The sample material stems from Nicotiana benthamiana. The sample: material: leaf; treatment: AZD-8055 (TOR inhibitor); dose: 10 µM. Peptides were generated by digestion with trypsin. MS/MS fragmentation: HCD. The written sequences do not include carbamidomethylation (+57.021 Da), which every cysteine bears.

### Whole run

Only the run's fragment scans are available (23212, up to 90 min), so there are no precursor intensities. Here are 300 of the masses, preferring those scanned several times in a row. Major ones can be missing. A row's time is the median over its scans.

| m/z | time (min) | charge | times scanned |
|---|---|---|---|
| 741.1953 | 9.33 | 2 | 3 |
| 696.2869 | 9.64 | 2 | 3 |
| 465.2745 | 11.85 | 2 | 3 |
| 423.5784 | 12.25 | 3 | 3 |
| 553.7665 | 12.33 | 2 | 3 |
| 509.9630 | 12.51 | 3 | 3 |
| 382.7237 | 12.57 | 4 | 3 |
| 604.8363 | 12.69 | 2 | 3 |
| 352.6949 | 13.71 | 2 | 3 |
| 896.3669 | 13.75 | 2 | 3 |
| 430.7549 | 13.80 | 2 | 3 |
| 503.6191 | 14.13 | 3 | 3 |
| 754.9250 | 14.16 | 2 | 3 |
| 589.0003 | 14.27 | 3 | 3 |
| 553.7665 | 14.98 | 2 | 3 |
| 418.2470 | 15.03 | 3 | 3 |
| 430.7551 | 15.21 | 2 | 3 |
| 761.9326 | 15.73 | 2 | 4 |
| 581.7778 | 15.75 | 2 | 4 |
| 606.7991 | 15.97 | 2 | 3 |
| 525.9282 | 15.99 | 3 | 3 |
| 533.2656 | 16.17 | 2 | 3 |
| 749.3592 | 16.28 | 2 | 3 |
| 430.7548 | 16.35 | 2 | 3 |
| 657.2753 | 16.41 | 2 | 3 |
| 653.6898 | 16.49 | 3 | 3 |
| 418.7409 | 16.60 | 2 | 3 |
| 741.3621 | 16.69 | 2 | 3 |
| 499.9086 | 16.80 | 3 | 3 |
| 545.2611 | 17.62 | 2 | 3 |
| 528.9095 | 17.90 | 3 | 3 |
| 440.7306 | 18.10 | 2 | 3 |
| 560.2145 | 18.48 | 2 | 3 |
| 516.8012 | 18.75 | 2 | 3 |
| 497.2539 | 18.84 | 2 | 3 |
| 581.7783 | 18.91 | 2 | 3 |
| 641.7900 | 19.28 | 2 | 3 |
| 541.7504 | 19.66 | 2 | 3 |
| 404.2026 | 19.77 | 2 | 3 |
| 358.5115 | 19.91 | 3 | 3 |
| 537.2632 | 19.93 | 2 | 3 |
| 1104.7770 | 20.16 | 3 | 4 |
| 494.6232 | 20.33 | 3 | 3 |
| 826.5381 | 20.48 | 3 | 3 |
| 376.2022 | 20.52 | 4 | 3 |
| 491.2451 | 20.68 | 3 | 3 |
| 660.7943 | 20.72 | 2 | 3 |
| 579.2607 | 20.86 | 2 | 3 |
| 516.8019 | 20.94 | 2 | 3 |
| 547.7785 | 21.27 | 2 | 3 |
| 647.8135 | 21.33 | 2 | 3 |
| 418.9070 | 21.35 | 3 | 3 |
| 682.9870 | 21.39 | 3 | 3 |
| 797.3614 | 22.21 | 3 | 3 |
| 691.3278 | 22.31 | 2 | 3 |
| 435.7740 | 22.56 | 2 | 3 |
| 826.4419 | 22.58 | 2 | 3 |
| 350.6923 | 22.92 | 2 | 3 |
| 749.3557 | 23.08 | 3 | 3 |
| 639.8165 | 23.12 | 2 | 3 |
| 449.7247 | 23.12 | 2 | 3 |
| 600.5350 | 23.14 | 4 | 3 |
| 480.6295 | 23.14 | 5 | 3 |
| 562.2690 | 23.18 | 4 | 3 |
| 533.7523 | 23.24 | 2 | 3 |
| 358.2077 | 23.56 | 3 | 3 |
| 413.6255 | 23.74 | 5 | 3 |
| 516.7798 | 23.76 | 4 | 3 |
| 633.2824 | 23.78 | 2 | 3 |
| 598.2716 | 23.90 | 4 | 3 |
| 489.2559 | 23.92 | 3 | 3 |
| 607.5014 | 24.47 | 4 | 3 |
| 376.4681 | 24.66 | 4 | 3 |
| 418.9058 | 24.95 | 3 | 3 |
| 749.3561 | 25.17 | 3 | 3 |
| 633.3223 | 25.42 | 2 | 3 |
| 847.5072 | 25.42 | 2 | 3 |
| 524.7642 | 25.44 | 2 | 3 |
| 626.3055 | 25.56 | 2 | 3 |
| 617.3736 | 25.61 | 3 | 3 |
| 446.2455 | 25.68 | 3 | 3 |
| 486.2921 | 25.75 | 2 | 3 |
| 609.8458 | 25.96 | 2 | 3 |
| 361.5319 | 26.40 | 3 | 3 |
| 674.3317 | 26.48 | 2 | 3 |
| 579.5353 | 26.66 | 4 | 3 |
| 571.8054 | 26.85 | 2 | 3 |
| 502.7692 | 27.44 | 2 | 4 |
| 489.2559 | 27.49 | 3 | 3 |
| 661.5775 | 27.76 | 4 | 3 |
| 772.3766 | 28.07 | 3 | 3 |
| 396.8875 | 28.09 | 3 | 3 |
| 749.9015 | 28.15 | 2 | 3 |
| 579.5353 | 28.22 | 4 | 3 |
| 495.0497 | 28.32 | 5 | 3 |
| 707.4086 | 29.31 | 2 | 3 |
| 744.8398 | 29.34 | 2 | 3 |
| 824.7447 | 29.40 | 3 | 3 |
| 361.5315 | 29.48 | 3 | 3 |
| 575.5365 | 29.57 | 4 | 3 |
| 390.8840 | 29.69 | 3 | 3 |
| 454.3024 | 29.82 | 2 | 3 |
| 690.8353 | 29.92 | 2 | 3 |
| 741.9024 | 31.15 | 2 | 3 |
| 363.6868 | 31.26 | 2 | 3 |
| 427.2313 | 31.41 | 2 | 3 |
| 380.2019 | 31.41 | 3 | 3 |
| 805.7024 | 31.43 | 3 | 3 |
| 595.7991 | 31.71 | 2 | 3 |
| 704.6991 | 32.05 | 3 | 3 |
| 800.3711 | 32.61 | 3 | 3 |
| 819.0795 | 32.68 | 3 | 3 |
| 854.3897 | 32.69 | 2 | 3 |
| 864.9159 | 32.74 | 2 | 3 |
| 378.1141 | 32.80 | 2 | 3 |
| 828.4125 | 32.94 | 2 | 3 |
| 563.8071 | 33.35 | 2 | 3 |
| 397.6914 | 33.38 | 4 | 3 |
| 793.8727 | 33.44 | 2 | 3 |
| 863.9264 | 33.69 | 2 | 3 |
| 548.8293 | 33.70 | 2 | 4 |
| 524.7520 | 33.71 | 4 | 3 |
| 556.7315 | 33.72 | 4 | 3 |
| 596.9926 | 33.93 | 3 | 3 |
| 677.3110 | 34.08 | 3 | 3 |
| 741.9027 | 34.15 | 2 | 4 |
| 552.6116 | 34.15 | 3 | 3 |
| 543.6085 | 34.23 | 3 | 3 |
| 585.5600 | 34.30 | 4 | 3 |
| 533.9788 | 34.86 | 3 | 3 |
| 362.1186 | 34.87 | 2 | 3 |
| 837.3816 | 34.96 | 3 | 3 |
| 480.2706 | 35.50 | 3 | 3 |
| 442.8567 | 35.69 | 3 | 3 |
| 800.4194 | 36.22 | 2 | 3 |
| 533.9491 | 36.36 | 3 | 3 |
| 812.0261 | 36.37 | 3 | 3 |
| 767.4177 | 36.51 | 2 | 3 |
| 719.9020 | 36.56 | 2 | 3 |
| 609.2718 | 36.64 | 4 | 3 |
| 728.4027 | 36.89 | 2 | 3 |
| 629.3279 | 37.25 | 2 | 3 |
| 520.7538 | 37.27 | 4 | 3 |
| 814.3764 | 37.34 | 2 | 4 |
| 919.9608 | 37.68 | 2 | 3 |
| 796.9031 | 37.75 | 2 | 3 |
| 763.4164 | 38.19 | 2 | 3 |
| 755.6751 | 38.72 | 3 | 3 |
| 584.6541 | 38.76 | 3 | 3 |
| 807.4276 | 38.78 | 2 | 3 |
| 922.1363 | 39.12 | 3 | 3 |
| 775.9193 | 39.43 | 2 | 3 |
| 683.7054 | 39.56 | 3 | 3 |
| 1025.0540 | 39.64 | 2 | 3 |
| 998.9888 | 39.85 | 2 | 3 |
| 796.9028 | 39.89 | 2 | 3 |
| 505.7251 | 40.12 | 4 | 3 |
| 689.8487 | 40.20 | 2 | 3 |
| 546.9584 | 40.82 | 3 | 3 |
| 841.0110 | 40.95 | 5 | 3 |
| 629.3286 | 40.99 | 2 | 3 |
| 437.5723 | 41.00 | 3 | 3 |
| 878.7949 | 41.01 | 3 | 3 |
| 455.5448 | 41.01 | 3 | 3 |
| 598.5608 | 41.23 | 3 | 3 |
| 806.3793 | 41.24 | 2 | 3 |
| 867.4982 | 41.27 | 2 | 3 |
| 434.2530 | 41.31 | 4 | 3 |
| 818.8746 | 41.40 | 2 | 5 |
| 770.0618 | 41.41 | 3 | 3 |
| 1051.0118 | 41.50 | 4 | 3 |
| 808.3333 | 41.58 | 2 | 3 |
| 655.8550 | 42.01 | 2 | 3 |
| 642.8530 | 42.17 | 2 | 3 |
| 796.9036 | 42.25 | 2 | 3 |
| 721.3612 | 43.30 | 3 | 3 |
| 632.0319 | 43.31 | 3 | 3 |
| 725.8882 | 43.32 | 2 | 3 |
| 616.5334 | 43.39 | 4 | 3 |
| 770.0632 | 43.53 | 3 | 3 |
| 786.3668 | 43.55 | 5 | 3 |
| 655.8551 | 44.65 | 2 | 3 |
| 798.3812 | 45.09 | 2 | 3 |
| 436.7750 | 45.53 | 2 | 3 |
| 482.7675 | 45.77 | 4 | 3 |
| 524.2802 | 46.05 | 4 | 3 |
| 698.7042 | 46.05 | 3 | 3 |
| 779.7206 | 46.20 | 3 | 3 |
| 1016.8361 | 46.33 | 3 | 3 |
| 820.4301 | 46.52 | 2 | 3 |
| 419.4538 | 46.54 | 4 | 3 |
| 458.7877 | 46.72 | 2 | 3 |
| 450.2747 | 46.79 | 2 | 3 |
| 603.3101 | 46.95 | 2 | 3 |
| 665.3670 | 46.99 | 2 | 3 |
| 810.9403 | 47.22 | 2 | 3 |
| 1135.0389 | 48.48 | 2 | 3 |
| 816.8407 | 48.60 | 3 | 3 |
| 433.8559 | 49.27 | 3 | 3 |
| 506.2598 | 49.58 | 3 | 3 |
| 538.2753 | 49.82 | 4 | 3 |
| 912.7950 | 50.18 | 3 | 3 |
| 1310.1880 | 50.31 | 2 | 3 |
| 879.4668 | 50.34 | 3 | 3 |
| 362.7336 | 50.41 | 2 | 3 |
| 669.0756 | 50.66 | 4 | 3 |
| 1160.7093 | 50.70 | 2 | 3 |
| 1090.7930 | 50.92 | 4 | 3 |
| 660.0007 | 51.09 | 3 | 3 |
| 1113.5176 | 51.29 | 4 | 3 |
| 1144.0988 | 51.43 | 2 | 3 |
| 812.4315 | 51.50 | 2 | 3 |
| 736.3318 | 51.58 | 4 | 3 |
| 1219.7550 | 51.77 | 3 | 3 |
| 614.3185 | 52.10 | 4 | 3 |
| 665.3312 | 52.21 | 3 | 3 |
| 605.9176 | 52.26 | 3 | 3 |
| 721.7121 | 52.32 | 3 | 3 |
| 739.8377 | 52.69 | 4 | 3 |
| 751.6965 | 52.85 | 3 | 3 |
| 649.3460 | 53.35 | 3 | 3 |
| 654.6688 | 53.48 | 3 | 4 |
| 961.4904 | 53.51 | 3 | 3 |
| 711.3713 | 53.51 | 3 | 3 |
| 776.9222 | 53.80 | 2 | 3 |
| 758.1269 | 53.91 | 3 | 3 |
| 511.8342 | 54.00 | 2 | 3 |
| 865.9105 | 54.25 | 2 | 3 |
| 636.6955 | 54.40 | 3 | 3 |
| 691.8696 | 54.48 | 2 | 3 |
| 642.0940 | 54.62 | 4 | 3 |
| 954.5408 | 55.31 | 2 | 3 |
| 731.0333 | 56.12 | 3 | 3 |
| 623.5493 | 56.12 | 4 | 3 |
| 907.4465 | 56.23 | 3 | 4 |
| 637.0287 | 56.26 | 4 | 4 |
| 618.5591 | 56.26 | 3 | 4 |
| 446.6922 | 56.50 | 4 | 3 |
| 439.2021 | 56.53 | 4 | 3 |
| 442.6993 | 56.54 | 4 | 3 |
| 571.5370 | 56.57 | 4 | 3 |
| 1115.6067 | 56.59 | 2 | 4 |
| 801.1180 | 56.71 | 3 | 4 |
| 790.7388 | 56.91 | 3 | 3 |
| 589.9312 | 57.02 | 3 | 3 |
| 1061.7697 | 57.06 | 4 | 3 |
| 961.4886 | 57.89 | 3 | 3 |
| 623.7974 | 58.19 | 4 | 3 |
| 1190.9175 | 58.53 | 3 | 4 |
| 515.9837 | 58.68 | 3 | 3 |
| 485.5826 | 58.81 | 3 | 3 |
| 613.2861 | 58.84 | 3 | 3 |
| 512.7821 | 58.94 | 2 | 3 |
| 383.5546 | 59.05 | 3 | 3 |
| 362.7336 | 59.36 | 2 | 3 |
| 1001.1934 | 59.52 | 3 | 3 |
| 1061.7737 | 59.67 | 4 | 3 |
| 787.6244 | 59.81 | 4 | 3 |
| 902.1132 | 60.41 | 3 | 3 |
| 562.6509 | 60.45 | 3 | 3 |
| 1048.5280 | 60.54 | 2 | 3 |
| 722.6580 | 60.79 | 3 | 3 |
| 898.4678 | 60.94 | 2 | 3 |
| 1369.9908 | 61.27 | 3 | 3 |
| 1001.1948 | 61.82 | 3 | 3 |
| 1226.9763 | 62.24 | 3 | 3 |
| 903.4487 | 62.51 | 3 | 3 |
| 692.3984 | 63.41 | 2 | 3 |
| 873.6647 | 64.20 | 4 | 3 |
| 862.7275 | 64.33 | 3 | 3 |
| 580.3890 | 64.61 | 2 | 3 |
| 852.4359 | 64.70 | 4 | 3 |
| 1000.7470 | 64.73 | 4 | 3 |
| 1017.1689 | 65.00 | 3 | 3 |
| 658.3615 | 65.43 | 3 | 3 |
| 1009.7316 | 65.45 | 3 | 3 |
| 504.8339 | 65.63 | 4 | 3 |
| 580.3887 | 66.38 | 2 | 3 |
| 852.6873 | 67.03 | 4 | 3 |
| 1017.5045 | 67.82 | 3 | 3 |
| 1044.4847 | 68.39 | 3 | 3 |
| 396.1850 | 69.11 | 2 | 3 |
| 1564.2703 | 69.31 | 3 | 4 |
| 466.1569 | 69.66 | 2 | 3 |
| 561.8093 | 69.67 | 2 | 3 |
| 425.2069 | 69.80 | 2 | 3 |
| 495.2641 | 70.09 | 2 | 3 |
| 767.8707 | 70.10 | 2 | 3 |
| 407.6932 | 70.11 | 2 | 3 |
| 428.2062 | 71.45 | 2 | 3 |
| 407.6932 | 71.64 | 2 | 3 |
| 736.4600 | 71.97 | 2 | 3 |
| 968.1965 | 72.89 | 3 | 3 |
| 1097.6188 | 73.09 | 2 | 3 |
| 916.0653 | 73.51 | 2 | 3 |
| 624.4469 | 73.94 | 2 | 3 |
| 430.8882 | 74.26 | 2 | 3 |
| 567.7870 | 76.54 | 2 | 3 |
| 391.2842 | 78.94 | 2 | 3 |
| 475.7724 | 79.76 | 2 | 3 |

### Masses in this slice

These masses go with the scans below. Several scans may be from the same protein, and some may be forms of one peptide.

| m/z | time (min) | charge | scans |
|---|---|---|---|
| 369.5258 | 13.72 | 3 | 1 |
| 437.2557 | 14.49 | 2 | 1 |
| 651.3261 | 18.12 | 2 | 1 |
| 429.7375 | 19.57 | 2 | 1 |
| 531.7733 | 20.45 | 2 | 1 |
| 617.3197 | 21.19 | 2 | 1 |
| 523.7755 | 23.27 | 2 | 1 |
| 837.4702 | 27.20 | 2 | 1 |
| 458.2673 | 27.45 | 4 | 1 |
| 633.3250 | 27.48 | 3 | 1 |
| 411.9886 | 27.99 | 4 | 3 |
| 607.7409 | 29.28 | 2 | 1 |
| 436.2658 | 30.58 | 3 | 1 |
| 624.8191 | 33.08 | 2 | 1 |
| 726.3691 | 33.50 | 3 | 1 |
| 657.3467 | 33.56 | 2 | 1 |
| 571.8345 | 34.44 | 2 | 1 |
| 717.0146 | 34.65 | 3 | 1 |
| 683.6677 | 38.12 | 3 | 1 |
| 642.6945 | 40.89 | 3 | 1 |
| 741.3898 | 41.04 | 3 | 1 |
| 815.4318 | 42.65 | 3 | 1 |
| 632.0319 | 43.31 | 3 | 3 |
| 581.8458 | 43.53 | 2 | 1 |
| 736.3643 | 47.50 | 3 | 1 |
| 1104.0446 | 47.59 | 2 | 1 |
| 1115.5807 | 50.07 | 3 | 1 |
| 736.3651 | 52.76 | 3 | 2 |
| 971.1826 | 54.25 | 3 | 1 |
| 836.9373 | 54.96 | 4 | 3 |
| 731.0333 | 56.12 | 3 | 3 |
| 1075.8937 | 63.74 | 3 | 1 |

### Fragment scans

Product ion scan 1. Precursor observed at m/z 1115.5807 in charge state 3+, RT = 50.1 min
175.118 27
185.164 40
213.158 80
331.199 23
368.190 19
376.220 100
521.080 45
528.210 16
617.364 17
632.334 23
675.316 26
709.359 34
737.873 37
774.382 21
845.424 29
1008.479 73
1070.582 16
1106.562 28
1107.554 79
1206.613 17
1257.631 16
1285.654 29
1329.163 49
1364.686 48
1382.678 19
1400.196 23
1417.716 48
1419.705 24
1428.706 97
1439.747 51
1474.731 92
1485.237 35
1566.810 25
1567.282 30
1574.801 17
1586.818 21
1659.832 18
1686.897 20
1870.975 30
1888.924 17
Peptide candidates:
- VLYLGAASGTTVSHVSDLVGPGGVVYAVEFSHR	0.99
Annotated peaks: 175.118: y1, 185.164: a2, 213.158: b2, 376.220: b3, 617.364: b6, 632.334: y11(2+), 675.316: y5, 709.359: y13(2+), 737.873: y14(2+), 774.382: y6, 845.424: y7, 1008.479: y8, 1106.562: y21(2+), 1107.554: y9, 1206.613: y10, 1285.654: y25(2+), 1329.163: y26(2+), 1364.686: y27(2+), 1400.196: y28(2+), 1417.716: y13, 1419.705: y29-H2O(2+), 1428.706: y29(2+), 1474.731: y14, 1485.237: y30(2+), 1566.810: y31(2+), 1686.897: y16, 1870.975: b19, 1888.924: y18

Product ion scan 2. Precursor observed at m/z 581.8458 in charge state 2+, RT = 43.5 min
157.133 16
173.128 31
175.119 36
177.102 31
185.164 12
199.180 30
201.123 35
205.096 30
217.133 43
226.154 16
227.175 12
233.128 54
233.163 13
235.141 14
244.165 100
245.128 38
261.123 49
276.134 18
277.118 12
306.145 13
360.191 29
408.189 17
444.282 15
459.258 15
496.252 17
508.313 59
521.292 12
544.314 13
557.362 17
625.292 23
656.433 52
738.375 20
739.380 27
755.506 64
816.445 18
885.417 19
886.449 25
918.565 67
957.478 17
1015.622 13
Peptide candidates:
- FPYVVLSLPK	0.99
Annotated peaks: 173.128: int(LS-CO), 201.123: int(LS), 217.133: a2, 226.154: y2-H2O, 233.128: int(PY-CO), 244.165: y2, 245.128: b2, 261.123: int(PY), 360.191: int(PYV), 408.189: b3, 444.282: y4, 459.258: int(PYVV), 508.313: y9(2+), 557.362: y5, 656.433: y6, 755.506: y7, 918.565: y8, 1015.622: y9
Likely also present: GFAFLEFSSR/2 at m/z 580.79, with 175.119: y1, 205.096: b2, 276.134: b3, 496.252: y4, 625.292: y5, 738.375: y6

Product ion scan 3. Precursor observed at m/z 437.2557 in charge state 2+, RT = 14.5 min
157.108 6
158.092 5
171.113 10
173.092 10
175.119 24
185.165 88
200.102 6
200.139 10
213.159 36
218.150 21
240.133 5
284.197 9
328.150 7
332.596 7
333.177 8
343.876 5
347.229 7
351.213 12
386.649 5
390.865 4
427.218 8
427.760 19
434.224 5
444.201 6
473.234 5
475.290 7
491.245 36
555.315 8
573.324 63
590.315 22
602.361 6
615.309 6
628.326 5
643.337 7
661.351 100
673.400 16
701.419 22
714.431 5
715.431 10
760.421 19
Peptide candidates:
- IVAVGTDAK	0.99
Annotated peaks: 171.113: int(VA), 185.165: a2, 200.139: y2-H2O, 213.159: b2, 218.150: y2, 284.197: b3, 333.177: y3, 434.224: y4, 473.234: y5-H2O, 491.245: y5, 590.315: y6, 643.337: y7-H2O, 661.351: y7, 760.421: y8

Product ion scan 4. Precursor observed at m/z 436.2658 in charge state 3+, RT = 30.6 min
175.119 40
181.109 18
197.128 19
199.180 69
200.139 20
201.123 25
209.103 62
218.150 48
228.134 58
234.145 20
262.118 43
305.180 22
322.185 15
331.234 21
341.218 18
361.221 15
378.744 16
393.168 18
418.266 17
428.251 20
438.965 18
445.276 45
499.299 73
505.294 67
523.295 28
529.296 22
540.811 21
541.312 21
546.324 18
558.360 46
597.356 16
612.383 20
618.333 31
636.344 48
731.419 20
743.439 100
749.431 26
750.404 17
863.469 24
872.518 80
Peptide candidates:
- LIAHGGSLLNLAK	0.99
Annotated peaks: 181.109: int(AH-CO), 199.180: a2, 200.139: y2-H2O, 201.123: y2-NH3, 209.103: int(AH), 218.150: y2, 228.134: int(LN), 322.185: int(IAH), 331.234: y3, 341.218: int(LLN), 428.251: y4-NH3, 445.276: y4, 505.294: y10(2+), 540.811: y11(2+), 541.312: y11(2+)+i, 558.360: y5, 597.356: y12(2+), 618.333: b7-H2O, 636.344: b7, 731.419: b8-H2O, 749.431: b8, 872.518: y9

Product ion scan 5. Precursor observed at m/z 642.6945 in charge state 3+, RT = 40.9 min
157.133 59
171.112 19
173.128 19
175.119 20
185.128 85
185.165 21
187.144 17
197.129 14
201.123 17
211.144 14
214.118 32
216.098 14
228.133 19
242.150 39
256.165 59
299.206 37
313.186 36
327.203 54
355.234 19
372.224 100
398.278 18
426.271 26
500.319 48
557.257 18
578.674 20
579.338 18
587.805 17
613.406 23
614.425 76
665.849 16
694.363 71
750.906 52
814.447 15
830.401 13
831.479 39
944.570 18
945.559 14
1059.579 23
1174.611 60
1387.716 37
Peptide candidates:
- LAAAVLGGVDDIW[+31.9898]IKPGAK	0.90
Annotated peaks: 157.133: a2, 171.112: int(AV), 185.128: b2, 201.123: y2-NH3, 214.118: int(AAA), 228.133: int(LGG), 242.150: y5-NH3(2+), 256.165: b3, 299.206: a4, 313.186: int(AAAV), 327.203: b4, 355.234: int(AAVL), 372.224: y4, 398.278: a5, 426.271: b5, 500.319: y5, 587.805: y10(2+), 613.406: y6, 665.849: y12(2+), 694.363: y13(2+), 750.906: y14(2+), 814.447: y7-NH3, 831.479: y7, 1059.579: y9, 1174.611: y10, 1387.716: y13

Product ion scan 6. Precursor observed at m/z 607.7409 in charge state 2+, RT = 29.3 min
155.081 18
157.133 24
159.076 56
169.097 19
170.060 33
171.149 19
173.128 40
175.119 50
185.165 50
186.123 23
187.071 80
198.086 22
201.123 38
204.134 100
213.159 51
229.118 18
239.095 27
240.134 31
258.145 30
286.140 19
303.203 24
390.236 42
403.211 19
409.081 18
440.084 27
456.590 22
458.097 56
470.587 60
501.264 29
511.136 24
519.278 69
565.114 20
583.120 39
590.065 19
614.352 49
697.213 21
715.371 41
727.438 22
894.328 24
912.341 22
Peptide candidates:
- DAVEDLESVGK + an iron(III) ion in place of three protons (+52.911 Da) (site open)	0.90
Annotated peaks: 159.076: a2, 186.123: y2-H2O, 187.071: b2, 204.134: y2, 258.145: a3, 286.140: b3, 303.203: y3, 390.236: y4, 501.264: y5-H2O, 519.278: y5, 565.114: b5-H2O, 583.120: b5, 614.352: y6-H2O

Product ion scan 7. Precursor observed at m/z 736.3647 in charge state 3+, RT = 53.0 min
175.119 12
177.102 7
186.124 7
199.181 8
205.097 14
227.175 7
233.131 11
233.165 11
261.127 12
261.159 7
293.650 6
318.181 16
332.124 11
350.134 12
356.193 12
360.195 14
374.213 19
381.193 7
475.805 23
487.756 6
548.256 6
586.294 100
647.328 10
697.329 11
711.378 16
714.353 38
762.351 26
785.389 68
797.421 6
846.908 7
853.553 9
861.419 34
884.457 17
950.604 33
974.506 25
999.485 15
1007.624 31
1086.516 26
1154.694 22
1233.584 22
Peptide candidates:
- M[+15.9949]LVGMVDVIFSDVAQPDQAR	0.99
Annotated peaks: 175.119: y1, 233.131: a2, 233.165: int(IF-CO), 261.127: b2, 261.159: int(IF), 293.650: y5(2+), 332.124: int(FSD-H2O), 350.134: int(FSD), 360.195: b3, 374.213: y3, 548.256: b5, 586.294: y5, 647.328: b6, 697.329: y6-NH3, 714.353: y6, 762.351: b7, 785.389: y7, 797.421: b8-CH4SO, 861.419: b8, 884.457: y8, 974.506: b9, 999.485: y9, 1086.516: y10, 1233.584: y11

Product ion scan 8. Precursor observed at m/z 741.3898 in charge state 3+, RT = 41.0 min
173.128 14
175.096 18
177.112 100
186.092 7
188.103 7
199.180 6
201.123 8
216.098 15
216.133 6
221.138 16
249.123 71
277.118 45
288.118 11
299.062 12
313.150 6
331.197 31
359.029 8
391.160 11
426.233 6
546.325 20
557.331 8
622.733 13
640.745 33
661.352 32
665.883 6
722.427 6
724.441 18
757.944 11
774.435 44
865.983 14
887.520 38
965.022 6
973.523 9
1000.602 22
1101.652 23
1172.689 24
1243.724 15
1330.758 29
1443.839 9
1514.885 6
Peptide candidates:
- FENTSEALSAATLLIDSKPSK	0.99
Annotated peaks: 173.128: int(LS-CO), 188.103: int(NT-CO), 201.123: int(LS), 216.098: int(NT), 216.133: y2-H2O, 249.123: a2, 277.118: b2, 288.118: int(SEA), 331.197: y3, 391.160: b3, 546.325: y5, 661.352: y6, 665.883: y13(2+), 722.427: y14(2+), 757.944: y15(2+), 774.435: y7, 865.983: y17(2+), 887.520: y8, 973.523: y19(2+), 1000.602: y9, 1101.652: y10, 1172.689: y11, 1243.724: y12, 1330.758: y13, 1443.839: y14, 1514.885: y15

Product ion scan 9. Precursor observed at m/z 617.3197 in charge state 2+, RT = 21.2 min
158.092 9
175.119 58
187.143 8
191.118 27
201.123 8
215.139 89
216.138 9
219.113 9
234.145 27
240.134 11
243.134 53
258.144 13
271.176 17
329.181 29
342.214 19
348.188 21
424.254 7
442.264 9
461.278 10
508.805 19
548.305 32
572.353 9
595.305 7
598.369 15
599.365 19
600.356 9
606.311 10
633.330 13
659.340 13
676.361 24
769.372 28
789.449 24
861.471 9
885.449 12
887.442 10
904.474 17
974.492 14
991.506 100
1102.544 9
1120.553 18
Peptide candidates:
- LESDLQSLNSK	0.99
Annotated peaks: 201.123: int(SL), 215.139: a2, 216.138: y2-H2O, 234.145: y2, 243.134: b2, 329.181: int(LQS), 348.188: y3, 442.264: int(LQSL), 461.278: y4, 548.305: y5, 659.340: y6-NH3, 676.361: y6, 789.449: y7, 887.442: y8-NH3, 904.474: y8, 991.506: y9, 1102.544: y10-H2O, 1120.553: y10

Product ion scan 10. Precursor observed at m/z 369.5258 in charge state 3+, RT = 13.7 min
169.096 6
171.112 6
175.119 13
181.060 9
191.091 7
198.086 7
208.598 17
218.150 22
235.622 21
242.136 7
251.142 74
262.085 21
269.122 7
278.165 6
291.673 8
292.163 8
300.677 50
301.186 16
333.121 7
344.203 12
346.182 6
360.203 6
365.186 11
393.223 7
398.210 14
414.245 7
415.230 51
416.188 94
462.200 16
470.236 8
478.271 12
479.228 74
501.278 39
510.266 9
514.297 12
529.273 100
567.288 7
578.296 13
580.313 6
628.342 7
Peptide candidates:
- SGRDLVNM[+15.9949]AK	0.99
Annotated peaks: 208.598: b4(2+), 218.150: y2, 262.085: int(NM[+15.9949]), 301.186: y3-CH4SO, 333.121: int(NM[+15.9949]A), 365.186: y3, 415.230: y4-CH4SO, 416.188: b4, 462.200: y4-NH3, 478.271: y9-CH4SO(2+), 479.228: y4, 501.278: a5, 510.266: y9(2+), 514.297: y5-CH4SO, 529.273: b5, 578.296: y5, 628.342: b6

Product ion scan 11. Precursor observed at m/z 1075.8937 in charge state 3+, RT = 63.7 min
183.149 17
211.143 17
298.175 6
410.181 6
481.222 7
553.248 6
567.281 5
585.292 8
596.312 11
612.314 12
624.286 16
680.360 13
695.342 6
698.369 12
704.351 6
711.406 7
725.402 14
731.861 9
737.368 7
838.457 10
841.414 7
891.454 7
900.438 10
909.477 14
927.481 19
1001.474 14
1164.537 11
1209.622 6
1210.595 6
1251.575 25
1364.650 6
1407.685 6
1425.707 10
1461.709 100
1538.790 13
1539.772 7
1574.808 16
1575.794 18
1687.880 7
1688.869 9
Peptide candidates:
- SEPLGTISAAPWGSALILPISYTYIAMMGSK	0.99
Annotated peaks: 183.149: int(PL-CO), 211.143: int(PL), 298.175: int(PIS), 553.248: y5, 567.281: b6-H2O, 585.292: b6, 612.314: int(PWGSAL), 624.286: y6, 680.360: b7-H2O, 698.369: b7, 737.368: y7, 900.438: y8, 909.477: b10-H2O, 927.481: b10, 1001.474: y9, 1164.537: y10, 1210.595: b12, 1251.575: y11, 1364.650: y12, 1407.685: b15-H2O, 1425.707: b15, 1461.709: y13, 1538.790: b16, 1574.808: y14, 1687.880: y15, 1688.869: y15+i

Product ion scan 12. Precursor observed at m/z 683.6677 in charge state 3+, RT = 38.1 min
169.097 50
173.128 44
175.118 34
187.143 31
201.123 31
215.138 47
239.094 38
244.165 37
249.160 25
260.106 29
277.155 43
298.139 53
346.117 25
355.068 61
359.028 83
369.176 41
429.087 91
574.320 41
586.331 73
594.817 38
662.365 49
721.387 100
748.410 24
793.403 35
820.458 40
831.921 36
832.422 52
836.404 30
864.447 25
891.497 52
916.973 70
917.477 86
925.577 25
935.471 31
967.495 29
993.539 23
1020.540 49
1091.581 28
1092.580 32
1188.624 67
Peptide candidates:
- ANCIDSTVPAEAVFAQEVK	0.90
Annotated peaks: 298.139: int(PAE), 346.117: b3, 369.176: int(PAEA), 574.320: y5, 594.817: y11(2+), 721.387: y6, 820.458: y7, 891.497: y8, 1020.540: y9, 1091.581: y10, 1092.580: y10+i, 1188.624: y11

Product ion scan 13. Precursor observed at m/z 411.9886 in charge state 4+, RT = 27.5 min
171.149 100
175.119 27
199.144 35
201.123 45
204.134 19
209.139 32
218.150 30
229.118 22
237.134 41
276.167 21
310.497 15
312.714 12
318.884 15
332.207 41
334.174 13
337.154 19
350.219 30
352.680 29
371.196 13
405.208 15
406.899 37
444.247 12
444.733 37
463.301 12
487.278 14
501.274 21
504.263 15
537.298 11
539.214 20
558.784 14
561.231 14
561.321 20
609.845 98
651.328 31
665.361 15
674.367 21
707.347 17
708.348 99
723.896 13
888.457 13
Peptide candidates:
- VVVEPHRHGGVFIAK	0.90
Annotated peaks: 171.149: a2, 199.144: b2, 201.123: y2-NH3, 218.150: y2, 406.899: y11(3+), 561.321: y10(2+), 609.845: y11(2+), 665.361: y12-H2O(2+), 674.367: y12(2+), 723.896: y13(2+)

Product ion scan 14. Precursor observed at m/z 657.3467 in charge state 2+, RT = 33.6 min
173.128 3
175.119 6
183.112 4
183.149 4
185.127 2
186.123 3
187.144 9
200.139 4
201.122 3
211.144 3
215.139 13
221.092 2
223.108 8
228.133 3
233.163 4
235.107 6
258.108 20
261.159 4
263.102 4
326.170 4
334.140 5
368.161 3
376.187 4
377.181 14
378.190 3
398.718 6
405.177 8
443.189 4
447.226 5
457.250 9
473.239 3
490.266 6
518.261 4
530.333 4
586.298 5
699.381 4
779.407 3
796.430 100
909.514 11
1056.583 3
Peptide candidates:
- AADFLPLEGGPAR	0.99
Annotated peaks: 175.119: y1, 183.149: int(LP-CO), 211.144: int(LP), 233.163: int(FL-CO), 235.107: int(DF-CO), 258.108: b3, 261.159: int(FL), 263.102: int(DF), 334.140: int(ADF), 376.187: int(DFL), 377.181: a4, 398.718: y8(2+), 405.177: b4, 447.226: int(ADFL), 457.250: y5, 473.239: int(DFLP), 490.266: a5, 518.261: b5, 586.298: y6, 699.381: y7, 779.407: y8-NH3, 796.430: y8, 909.514: y9, 1056.583: y10

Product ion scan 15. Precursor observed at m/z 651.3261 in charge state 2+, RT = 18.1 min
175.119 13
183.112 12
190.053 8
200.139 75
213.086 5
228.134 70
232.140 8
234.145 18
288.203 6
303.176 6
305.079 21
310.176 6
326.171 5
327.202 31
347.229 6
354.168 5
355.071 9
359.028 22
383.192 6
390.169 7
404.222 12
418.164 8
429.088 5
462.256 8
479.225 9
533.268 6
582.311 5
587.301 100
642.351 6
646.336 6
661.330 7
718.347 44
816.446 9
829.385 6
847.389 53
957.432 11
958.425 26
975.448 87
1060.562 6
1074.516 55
Peptide candidates:
- NLVQEGQETAGR	0.99
Annotated peaks: 175.119: y1, 200.139: a2, 228.134: b2, 232.140: y2, 303.176: y3, 310.176: b3-NH3, 327.202: b3, 404.222: y4, 479.225: y9-H2O(2+), 533.268: y5, 661.330: y6, 718.347: y7, 829.385: y8-H2O, 847.389: y8, 957.432: y9-H2O, 958.425: y9-NH3, 975.448: y9, 1074.516: y10

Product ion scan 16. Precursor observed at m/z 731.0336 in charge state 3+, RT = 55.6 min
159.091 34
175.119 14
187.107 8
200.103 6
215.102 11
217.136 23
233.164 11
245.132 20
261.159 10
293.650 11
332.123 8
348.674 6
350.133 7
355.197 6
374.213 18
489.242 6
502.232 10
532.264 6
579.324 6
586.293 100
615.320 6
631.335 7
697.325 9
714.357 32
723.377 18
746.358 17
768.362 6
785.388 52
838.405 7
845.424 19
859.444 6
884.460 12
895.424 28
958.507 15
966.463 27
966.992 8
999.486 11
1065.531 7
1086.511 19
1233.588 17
Relative to scan 7, the neutral mass is about 15.99 Da lighter. Recurring here: scan 7's y5, y5(2+), y6, y7, y8, y9, y10 and y11. Moved by the same mass: scan 7's b2 to 245.132, b5 to 532.264, b6 to 631.335, b7 to 746.358, b8 to 845.424.
Peptide candidates:
- MLVGMVDVIFSDVAQPDQAR	0.99
Annotated peaks: 175.119: y1, 187.107: int(VD-CO), 200.103: int(AQ), 215.102: int(VD), 217.136: a2, 233.164: int(IF-CO), 245.132: b2, 261.159: int(IF), 293.650: y5(2+), 332.123: int(FSD-H2O), 348.674: y6-H2O(2+), 350.133: int(FSD), 374.213: y3, 489.242: y4, 532.264: b5, 586.293: y5, 631.335: b6, 697.325: y6-NH3, 714.357: y6, 723.377: y13(2+), 746.358: b7, 768.362: y7-NH3, 785.388: y7, 845.424: b8, 884.460: y8, 958.507: b9, 999.486: y9, 1086.511: y10, 1233.588: y11

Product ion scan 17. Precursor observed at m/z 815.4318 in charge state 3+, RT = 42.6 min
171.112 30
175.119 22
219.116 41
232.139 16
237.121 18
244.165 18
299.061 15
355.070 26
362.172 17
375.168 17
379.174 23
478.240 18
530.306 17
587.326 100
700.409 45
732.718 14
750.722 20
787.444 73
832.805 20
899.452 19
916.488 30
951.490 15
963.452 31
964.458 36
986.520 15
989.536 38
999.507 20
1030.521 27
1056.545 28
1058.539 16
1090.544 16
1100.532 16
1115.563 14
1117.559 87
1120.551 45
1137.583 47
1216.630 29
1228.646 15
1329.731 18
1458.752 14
Peptide candidates:
- GIGGSTANSIKELVSNESLGANIGR	0.99
Annotated peaks: 171.112: b2, 175.119: y1, 232.139: y2, 530.306: y5, 587.326: y6, 700.409: y7, 787.444: y8, 899.452: y9-NH3, 916.488: y9, 986.520: b11, 1030.521: y10, 1100.532: y11-NH3, 1115.563: b12, 1117.559: y11, 1137.583: y23(2+), 1216.630: y12, 1228.646: b13, 1329.731: y13, 1458.752: y14

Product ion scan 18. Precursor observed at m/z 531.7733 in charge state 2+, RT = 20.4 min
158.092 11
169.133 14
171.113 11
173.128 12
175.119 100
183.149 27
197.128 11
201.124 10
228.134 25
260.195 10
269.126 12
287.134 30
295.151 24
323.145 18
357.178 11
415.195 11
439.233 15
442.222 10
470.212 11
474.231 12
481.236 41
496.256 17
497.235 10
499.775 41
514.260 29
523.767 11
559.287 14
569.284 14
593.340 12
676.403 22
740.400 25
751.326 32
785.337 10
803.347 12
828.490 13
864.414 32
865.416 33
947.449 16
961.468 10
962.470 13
Peptide candidates:
- AGGHFVM[+15.9949]SIK	0.99
Annotated peaks: 158.092: a3, 260.195: y2, 295.151: a4, 323.145: b4, 439.233: y7(2+), 442.222: a5, 470.212: b5, 496.256: y9(2+), 499.775: p-CH4SO(2+), 569.284: b6, 593.340: y5, 676.403: y6-CH4SO, 740.400: y6, 785.337: b8-H2O, 803.347: b8

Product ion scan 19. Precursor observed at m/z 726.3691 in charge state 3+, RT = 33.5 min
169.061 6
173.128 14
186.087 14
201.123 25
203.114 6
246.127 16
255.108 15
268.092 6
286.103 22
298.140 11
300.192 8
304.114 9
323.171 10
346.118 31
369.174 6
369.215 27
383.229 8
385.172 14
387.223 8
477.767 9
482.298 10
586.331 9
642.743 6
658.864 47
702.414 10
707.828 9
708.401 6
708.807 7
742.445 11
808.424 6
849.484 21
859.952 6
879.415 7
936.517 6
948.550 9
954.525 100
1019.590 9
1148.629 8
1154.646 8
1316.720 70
Relative to scan 12, this peptide measures about 128.10 Da heavier. The peaks in common include that scan's b3. Shifted by that mass: scan 12's y5 to 702.414 (y6 here), y6 to 849.484 (y7 here), y7 to 948.550 (y8 here), y8 to 1019.590 (y9 here), y9 to 1148.629 (y10 here).
Peptide candidates:
- ANCIDSTVPAEAVFAQEVKK	0.99
Annotated peaks: 169.061: b2-NH3, 186.087: b2, 286.103: int(DST-H2O), 298.140: int(PAE), 304.114: int(DST), 346.118: b3, 369.174: int(PAEA), 369.215: int(TVPA), 658.864: y12(2+), 702.414: y6, 708.401: y13(2+), 849.484: y7, 859.952: y16(2+), 948.550: y8, 1019.590: y9, 1148.629: y10, 1316.720: y12

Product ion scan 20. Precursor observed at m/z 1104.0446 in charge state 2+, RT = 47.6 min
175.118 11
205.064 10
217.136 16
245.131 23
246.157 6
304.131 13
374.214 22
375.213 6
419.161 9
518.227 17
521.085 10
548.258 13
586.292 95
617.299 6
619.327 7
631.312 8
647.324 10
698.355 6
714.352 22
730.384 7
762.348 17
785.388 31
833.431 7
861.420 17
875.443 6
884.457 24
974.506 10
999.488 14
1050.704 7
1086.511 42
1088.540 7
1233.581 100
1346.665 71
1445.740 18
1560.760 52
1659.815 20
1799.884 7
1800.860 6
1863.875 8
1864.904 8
Same neutral mass as scan 7, at another charge, but 5 min earlier. A modification may sit on another residue here, which would move the fragments between the two sites. The peaks in common include that scan's y3, y5, y6, y7, y8, y9, y10 and y11.
Peptide candidates:
- MLVGM[+15.9949]VDVIFSDVAQPDQAR	0.99
Annotated peaks: 175.118: y1, 205.064: int(GM[+15.9949]), 217.136: a2, 245.131: b2, 246.157: y2, 304.131: int(VGM[+15.9949]), 374.214: y3, 419.161: int(GM[+15.9949]VD), 548.258: b5, 586.292: y5, 617.299: y11(2+), 619.327: a6, 647.324: b6, 698.355: b7-CH4SO, 714.352: y6, 762.348: b7, 785.388: y7, 861.420: b8, 884.457: y8, 974.506: b9, 999.488: y9, 1086.511: y10, 1233.581: y11, 1346.665: y12, 1445.740: y13, 1560.760: y14, 1659.815: y15, 1799.884: y17-CH4SO, 1863.875: y17

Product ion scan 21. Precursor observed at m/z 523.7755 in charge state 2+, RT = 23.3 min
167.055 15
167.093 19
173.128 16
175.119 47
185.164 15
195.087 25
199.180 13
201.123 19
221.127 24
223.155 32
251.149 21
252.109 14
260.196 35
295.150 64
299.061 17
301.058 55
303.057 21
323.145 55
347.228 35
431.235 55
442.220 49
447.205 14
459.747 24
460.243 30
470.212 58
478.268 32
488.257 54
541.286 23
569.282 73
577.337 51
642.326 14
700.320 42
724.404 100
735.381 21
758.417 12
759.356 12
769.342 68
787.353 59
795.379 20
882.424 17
Relative to scan 18, the neutral mass is about 16.00 Da lighter. Recurring here: scan 18's b4, b5, b6 and y2. Shifted by that mass, divided by the ion's charge: scan 18's b8 to 787.353, y5 to 577.337, y6 to 724.404, y7(2+) to 431.235, y9(2+) to 488.257.
Peptide candidates:
- AGGHFVMSIK	0.99
Annotated peaks: 167.093: int(GH-CO), 173.128: int(SI-CO), 195.087: int(GH), 201.123: int(SI), 252.109: int(GGH), 260.196: y2, 295.150: a4, 323.145: b4, 347.228: y3, 431.235: y7(2+), 442.220: a5, 459.747: y8(2+), 470.212: b5, 478.268: y4, 488.257: y9(2+), 541.286: a6, 569.282: b6, 577.337: y5, 700.320: b7, 724.404: y6, 759.356: a8, 769.342: b8-H2O, 787.353: b8, 882.424: b9-H2O

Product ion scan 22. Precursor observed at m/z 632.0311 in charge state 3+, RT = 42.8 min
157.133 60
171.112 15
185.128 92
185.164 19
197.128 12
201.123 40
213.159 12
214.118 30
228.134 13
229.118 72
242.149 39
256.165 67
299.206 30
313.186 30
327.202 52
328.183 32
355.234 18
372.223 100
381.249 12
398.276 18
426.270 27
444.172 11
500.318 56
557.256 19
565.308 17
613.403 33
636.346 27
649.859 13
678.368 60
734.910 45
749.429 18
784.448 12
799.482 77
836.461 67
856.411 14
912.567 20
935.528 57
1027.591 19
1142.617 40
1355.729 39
Compared with scan 5, this peptide measures about 31.99 Da lighter. The peaks in common include scan 5's b2, b3, b4, b5, y4, y5 and y6. Moved by the same mass, divided by the ion's charge: that scan's y7 to 799.482, y9 to 1027.591, y10 to 1142.617, y12(2+) to 649.859, y13 to 1355.729.
Peptide candidates:
- LAAAVLGGVDDIWIKPGAK	0.99
Annotated peaks: 157.133: a2, 171.112: int(AV), 185.128: b2, 185.164: int(VL-CO), 201.123: y2-NH3, 213.159: int(VL), 214.118: int(AAA), 228.134: int(LGG), 229.118: int(DI), 242.149: y5-NH3(2+), 256.165: b3, 299.206: a4, 313.186: int(AAAV), 327.202: b4, 355.234: int(AAVL), 372.223: y4, 398.276: a5, 426.270: b5, 500.318: y5, 613.403: y6, 649.859: y12(2+), 678.368: y13(2+), 734.910: y14(2+), 784.448: y15(2+), 799.482: y7, 912.567: y8, 1027.591: y9, 1142.617: y10, 1355.729: y13

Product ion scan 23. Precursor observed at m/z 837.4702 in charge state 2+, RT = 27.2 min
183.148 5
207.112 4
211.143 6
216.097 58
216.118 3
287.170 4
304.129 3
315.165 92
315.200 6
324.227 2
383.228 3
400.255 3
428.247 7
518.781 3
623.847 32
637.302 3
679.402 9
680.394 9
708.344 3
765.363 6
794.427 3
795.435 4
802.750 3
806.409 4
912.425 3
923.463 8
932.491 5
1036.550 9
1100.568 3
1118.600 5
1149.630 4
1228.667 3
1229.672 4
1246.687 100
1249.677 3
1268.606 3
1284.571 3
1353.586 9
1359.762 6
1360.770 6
Peptide candidates:
- TNVIPIIEDARHPAK	0.99
Annotated peaks: 183.148: int(IP-CO), 211.143: int(IP), 216.097: b2, 287.170: a3, 315.165: b3, 315.200: y3, 324.227: int(IPI), 400.255: a4, 428.247: b4, 518.781: y9(2+), 623.847: y11(2+), 679.402: y6, 680.394: y12(2+), 794.427: y7, 923.463: y8, 1036.550: y9, 1149.630: y10, 1228.667: y11-H2O, 1229.672: y11-NH3, 1246.687: y11, 1359.762: b12, 1360.770: b12+i

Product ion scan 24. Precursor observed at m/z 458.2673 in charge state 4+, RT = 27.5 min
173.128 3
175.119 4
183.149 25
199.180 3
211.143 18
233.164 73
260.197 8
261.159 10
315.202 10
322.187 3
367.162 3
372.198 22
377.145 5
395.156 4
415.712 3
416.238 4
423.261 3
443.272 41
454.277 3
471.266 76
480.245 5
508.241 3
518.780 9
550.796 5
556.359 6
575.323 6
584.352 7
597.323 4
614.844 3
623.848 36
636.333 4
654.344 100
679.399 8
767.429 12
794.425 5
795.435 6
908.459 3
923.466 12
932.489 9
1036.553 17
Against scan 23, this peptide measures about 156.11 Da heavier. Recurring here: scan 23's y3, y6, y7, y8, y9, y9(2+) and y11(2+). Moved by the same mass: scan 23's b4 to 584.352 (b5 here).
Peptide candidates:
- RTNVIPIIEDARHPAK	0.90
Annotated peaks: 315.202: y3, 372.198: b3, 416.238: y11(3+), 443.272: a4, 471.266: b4, 518.780: y9(2+), 556.359: a5, 575.323: y10(2+), 584.352: b5, 614.844: y11-H2O(2+), 623.848: y11(2+), 679.399: y6, 794.425: y7, 923.466: y8, 1036.553: y9

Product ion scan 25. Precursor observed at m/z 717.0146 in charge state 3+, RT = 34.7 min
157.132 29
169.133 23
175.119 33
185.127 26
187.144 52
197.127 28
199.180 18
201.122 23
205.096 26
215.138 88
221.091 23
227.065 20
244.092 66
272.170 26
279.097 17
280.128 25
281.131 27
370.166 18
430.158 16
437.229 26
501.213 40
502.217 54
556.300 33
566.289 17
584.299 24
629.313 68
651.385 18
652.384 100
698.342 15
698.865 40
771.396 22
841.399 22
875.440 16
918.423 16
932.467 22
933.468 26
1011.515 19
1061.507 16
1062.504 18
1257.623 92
Peptide candidates:
- DQADYISVPVEGPYKPAHY	0.90
Annotated peaks: 227.065: b2-NH3, 244.092: b2, 430.158: b4, 629.313: y11(2+), 875.440: y7, 932.467: y8, 1061.507: y9, 1062.504: y9+i, 1257.623: y11

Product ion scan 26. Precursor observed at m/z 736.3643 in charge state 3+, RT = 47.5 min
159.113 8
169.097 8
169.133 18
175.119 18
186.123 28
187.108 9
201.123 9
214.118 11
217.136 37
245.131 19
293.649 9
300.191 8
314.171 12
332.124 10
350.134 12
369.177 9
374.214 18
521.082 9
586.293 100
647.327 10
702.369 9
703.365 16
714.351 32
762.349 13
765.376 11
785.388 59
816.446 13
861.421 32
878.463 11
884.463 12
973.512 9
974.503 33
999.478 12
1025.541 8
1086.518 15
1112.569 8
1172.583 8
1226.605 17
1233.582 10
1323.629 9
Same precursor as scan 7, but 6 min earlier. A modification may sit on another residue here, which would move the fragments between the two sites. Recurring here: scan 7's y5, y5(2+), y6, y7, y8, y9, y10 and y11.
Peptide candidates:
- MLVGM[+15.9949]VDVIFSDVAQPDQAR	0.95
Annotated peaks: 175.119: y1, 217.136: a2, 245.131: b2, 293.649: y5(2+), 314.171: int(VDV), 332.124: int(FSD-H2O), 350.134: int(FSD), 374.214: y3, 586.293: y5, 647.327: b6, 714.351: y6, 762.349: b7, 785.388: y7, 861.421: b8, 884.463: y8, 974.503: b9, 999.478: y9, 1086.518: y10, 1233.582: y11, 1323.629: b12

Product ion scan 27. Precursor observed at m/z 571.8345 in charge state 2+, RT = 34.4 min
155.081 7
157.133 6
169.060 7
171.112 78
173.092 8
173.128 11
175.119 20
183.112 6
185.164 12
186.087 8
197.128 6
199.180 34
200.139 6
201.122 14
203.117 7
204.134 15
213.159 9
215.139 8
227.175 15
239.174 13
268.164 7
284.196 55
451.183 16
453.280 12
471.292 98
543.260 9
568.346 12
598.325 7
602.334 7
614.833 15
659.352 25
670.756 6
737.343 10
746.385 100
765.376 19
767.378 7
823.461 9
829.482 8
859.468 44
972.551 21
Peptide candidates:
- AVLLSGMPGIGK	0.99
Annotated peaks: 155.081: int(PG), 171.112: b2, 173.128: int(LS-CO), 183.112: int(LS-H2O), 185.164: int(VL-CO), 199.180: int(LL-CO), 201.122: int(LS), 204.134: y2, 213.159: int(VL), 227.175: int(LL), 268.164: int(PGI), 284.196: b3, 471.292: y5, 602.334: y6, 659.352: y7, 746.385: y8, 859.468: y9, 972.551: y10

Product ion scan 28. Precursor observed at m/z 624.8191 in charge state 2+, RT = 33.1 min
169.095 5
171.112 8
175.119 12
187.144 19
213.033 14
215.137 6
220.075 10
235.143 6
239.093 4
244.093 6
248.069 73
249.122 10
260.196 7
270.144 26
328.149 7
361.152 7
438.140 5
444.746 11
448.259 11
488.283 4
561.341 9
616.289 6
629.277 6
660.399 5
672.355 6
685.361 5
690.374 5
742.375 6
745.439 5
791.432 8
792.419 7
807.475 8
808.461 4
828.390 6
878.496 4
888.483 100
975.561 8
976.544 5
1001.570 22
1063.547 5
Peptide candidates:
- SCLPTEIGMLK	0.99
Annotated peaks: 171.112: int(IG), 220.075: a2, 248.069: b2, 260.196: y2, 328.149: int(PTE), 361.152: b3, 444.746: y8(2+), 448.259: y4, 561.341: y5, 791.432: y7, 888.483: y8, 1001.570: y9

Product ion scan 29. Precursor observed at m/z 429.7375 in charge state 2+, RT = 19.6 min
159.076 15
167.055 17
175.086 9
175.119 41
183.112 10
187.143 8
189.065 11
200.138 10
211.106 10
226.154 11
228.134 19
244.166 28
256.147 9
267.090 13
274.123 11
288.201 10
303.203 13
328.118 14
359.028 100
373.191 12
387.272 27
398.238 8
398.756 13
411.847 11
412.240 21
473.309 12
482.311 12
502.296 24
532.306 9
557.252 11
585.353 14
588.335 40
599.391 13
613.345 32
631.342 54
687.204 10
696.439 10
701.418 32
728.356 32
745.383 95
Peptide candidates: unknown

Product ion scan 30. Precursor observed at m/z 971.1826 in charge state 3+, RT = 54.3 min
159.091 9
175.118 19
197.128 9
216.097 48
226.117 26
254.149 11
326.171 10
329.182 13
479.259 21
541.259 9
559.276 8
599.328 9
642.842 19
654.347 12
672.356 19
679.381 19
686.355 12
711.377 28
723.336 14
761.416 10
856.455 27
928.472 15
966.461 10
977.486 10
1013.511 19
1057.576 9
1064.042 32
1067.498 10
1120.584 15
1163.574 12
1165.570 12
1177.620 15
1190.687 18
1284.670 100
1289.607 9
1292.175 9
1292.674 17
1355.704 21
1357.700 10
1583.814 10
Peptide candidates:
- SQLTELITGLGSQDLAPMSLGLSHSLSR	0.99
Annotated peaks: 175.118: y1, 216.097: b2, 329.182: b3, 541.259: b5-H2O, 559.276: b5, 599.328: y5, 642.842: y12(2+), 654.347: b6-H2O, 672.356: b6, 686.355: y6, 856.455: y8, 928.472: y18(2+), 1013.511: y20(2+), 1064.042: y21(2+), 1120.584: y22(2+), 1284.670: y12, 1292.175: y25(2+), 1292.674: y25(2+)+i, 1355.704: y13, 1583.814: y15

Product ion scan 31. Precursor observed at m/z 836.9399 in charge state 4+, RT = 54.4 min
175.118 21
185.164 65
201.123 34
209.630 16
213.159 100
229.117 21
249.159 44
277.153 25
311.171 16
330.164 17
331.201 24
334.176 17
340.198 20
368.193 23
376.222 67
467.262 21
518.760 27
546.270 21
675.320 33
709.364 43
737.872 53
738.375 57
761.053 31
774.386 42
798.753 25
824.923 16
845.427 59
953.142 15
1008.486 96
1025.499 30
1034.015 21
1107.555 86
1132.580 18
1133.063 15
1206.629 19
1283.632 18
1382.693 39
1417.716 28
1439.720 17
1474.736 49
The same neutral mass as scan 1, at another charge, but 4 min later. Shared peaks include scan 1's y7, y8, y9, y10, y13, y13(2+), y14 and y14(2+).
Peptide candidates:
- VLYLGAASGTTVSHVSDLVGPGGVVYAVEFSHR	0.90
Annotated peaks: 175.118: y1, 185.164: a2, 201.123: int(TV), 213.159: b2, 229.117: int(DL), 249.159: int(LY-CO), 277.153: int(LY), 311.171: int(VGPG), 334.176: int(YLG), 376.222: b3, 675.320: y5, 709.364: y13(2+), 737.872: y14(2+), 738.375: y14(2+)+i, 774.386: y6, 845.427: y7, 1008.486: y8, 1107.555: y9, 1206.629: y10, 1417.716: y13, 1474.736: y14

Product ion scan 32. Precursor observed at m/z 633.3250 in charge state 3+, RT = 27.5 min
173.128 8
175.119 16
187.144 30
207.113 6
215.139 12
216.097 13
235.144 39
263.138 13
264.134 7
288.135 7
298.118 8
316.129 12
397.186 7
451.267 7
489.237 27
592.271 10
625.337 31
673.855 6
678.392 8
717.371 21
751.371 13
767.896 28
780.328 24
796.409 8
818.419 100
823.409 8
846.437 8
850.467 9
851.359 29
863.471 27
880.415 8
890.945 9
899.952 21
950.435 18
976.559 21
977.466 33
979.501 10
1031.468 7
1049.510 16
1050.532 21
Peptide candidates:
- VYTTSTSLRDEYPIPR	0.90
Annotated peaks: 175.119: y1, 235.144: a2, 263.138: b2, 673.855: y11(2+), 717.371: y12(2+), 767.896: y13(2+), 818.419: y14(2+), 890.945: y15-H2O(2+), 899.952: y15(2+)

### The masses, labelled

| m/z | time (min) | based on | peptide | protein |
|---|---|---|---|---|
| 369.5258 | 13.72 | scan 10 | SGRDLVNM[+15.9949]AK | fib2 |
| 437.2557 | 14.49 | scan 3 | IVAVGTDAK | Glycine cleavage system P protein (A0A1S3Z4R3) |
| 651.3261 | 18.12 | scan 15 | NLVQEGQETAGR | Replication factor C subunit 1 (A0A1U7XHY1) |
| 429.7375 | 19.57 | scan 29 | not assigned | - |
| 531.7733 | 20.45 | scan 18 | AGGHFVM[+15.9949]SIK | fib2 |
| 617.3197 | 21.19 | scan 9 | LESDLQSLNSK | Replication factor C subunit 1 (A0A1U7XHY1) |
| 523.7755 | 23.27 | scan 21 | AGGHFVMSIK | fib2 |
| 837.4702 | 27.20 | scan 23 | TNVIPIIEDARHPAK | fib2 |
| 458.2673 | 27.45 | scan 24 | RTNVIPIIEDARHPAK | fib2 |
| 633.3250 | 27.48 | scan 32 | VYTTSTSLRDEYPIPR | L-ascorbate oxidase homolog (A0A1U7X633) |
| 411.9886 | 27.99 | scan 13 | VVVEPHRHGGVFIAK | fib2 |
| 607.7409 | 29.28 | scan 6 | DAVEDLESVGK with an iron(III) ion in place of three protons (+52.911 Da) (unlocalised) | DCD of Homo sapiens, a contaminant |
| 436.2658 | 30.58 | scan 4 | LIAHGGSLLNLAK | Probable nucleolar protein 5-2 (A0A1U7VTB3) |
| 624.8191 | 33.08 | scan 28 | SCLPTEIGMLK | Cell wall hydroxyproline-rich glycoprotein (A0A1U7V2D2) |
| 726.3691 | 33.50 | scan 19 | ANCIDSTVPAEAVFAQEVKK | fib2 |
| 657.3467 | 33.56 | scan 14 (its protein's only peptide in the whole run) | AADFLPLEGGPAR | Uncharacterized RNA-binding protein C1827.05c (A0A1U7UXF2) (rests on one peptide) |
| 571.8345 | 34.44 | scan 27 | AVLLSGMPGIGK | Replication factor C subunit 1 (A0A1U7XHY1) |
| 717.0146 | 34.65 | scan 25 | DQADYISVPVEGPYKPAHY | SAHH |
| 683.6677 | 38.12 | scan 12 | ANCIDSTVPAEAVFAQEVK | fib2 |
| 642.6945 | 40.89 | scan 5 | LAAAVLGGVDDIW[+31.9898]IKPGAK | fib2 |
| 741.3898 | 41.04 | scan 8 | FENTSEALSAATLLIDSKPSK | Probable nucleolar protein 5-2 (A0A1U7VTB3) |
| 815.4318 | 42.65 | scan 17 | GIGGSTANSIKELVSNESLGANIGR | Replication factor C subunit 1 (A0A1U7XHY1) |
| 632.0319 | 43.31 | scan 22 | LAAAVLGGVDDIWIKPGAK | fib2 |
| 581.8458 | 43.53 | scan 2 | FPYVVLSLPK | Cell wall hydroxyproline-rich glycoprotein (A0A1U7V2D2) |
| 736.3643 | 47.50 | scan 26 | MLVGM[+15.9949]VDVIFSDVAQPDQAR | fib2 |
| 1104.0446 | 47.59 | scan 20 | MLVGM[+15.9949]VDVIFSDVAQPDQAR | fib2 |
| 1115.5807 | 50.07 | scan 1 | VLYLGAASGTTVSHVSDLVGPGGVVYAVEFSHR | fib2 |
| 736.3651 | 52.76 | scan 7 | M[+15.9949]LVGMVDVIFSDVAQPDQAR | fib2 |
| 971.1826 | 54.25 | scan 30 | SQLTELITGLGSQDLAPMSLGLSHSLSR | Probable nucleolar protein 5-2 (A0A1U7VTB3) |
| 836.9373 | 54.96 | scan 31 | VLYLGAASGTTVSHVSDLVGPGGVVYAVEFSHR | fib2 |
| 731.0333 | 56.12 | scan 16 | MLVGMVDVIFSDVAQPDQAR | fib2 |
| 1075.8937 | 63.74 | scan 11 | SEPLGTISAAPWGSALILPISYTYIAMMGSK | Glycine cleavage system P protein (A0A1S3Z4R3) |

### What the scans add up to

- Scans 1, 5, 7, 10, 12, 13, 16, 18, 19, 20, 21, 22, 23, 24, 26 and 31: 10 peptides of Fibrillarin 2 (fib2, Q1EI36, Nicotiana benthamiana). These scans cover residues 76-90, 135-196, 198-213, 216-235 and 247-276 of its 314 residues.
- Scans 2 and 28: 2 peptides of Cell wall hydroxyproline-rich glycoprotein (LOC104212872, A0A1U7V2D2, Nicotiana sylvestris). These scans cover residues 195-204 and 287-297 of its 740 residues.
- Scans 3 and 11: 2 peptides of Glycine cleavage system P protein (LOC107783010, A0A1S3Z4R3, Nicotiana tabacum). These scans cover residues 692-700 and 824-854 of its 1046 residues.
- Scans 4, 8 and 30: 3 peptides of Probable nucleolar protein 5-2 (LOC104220418, A0A1U7VTB3, Nicotiana sylvestris). These scans cover residues 50-70, 119-146 and 296-308 of its 559 residues.
- Scans 9, 15, 17 and 27: 4 peptides of Replication factor C subunit 1 (LOC104236918, A0A1U7XHY1, Nicotiana sylvestris). These scans cover residues 39-50, 436-447, 481-505 and 937-947 of its 998 residues.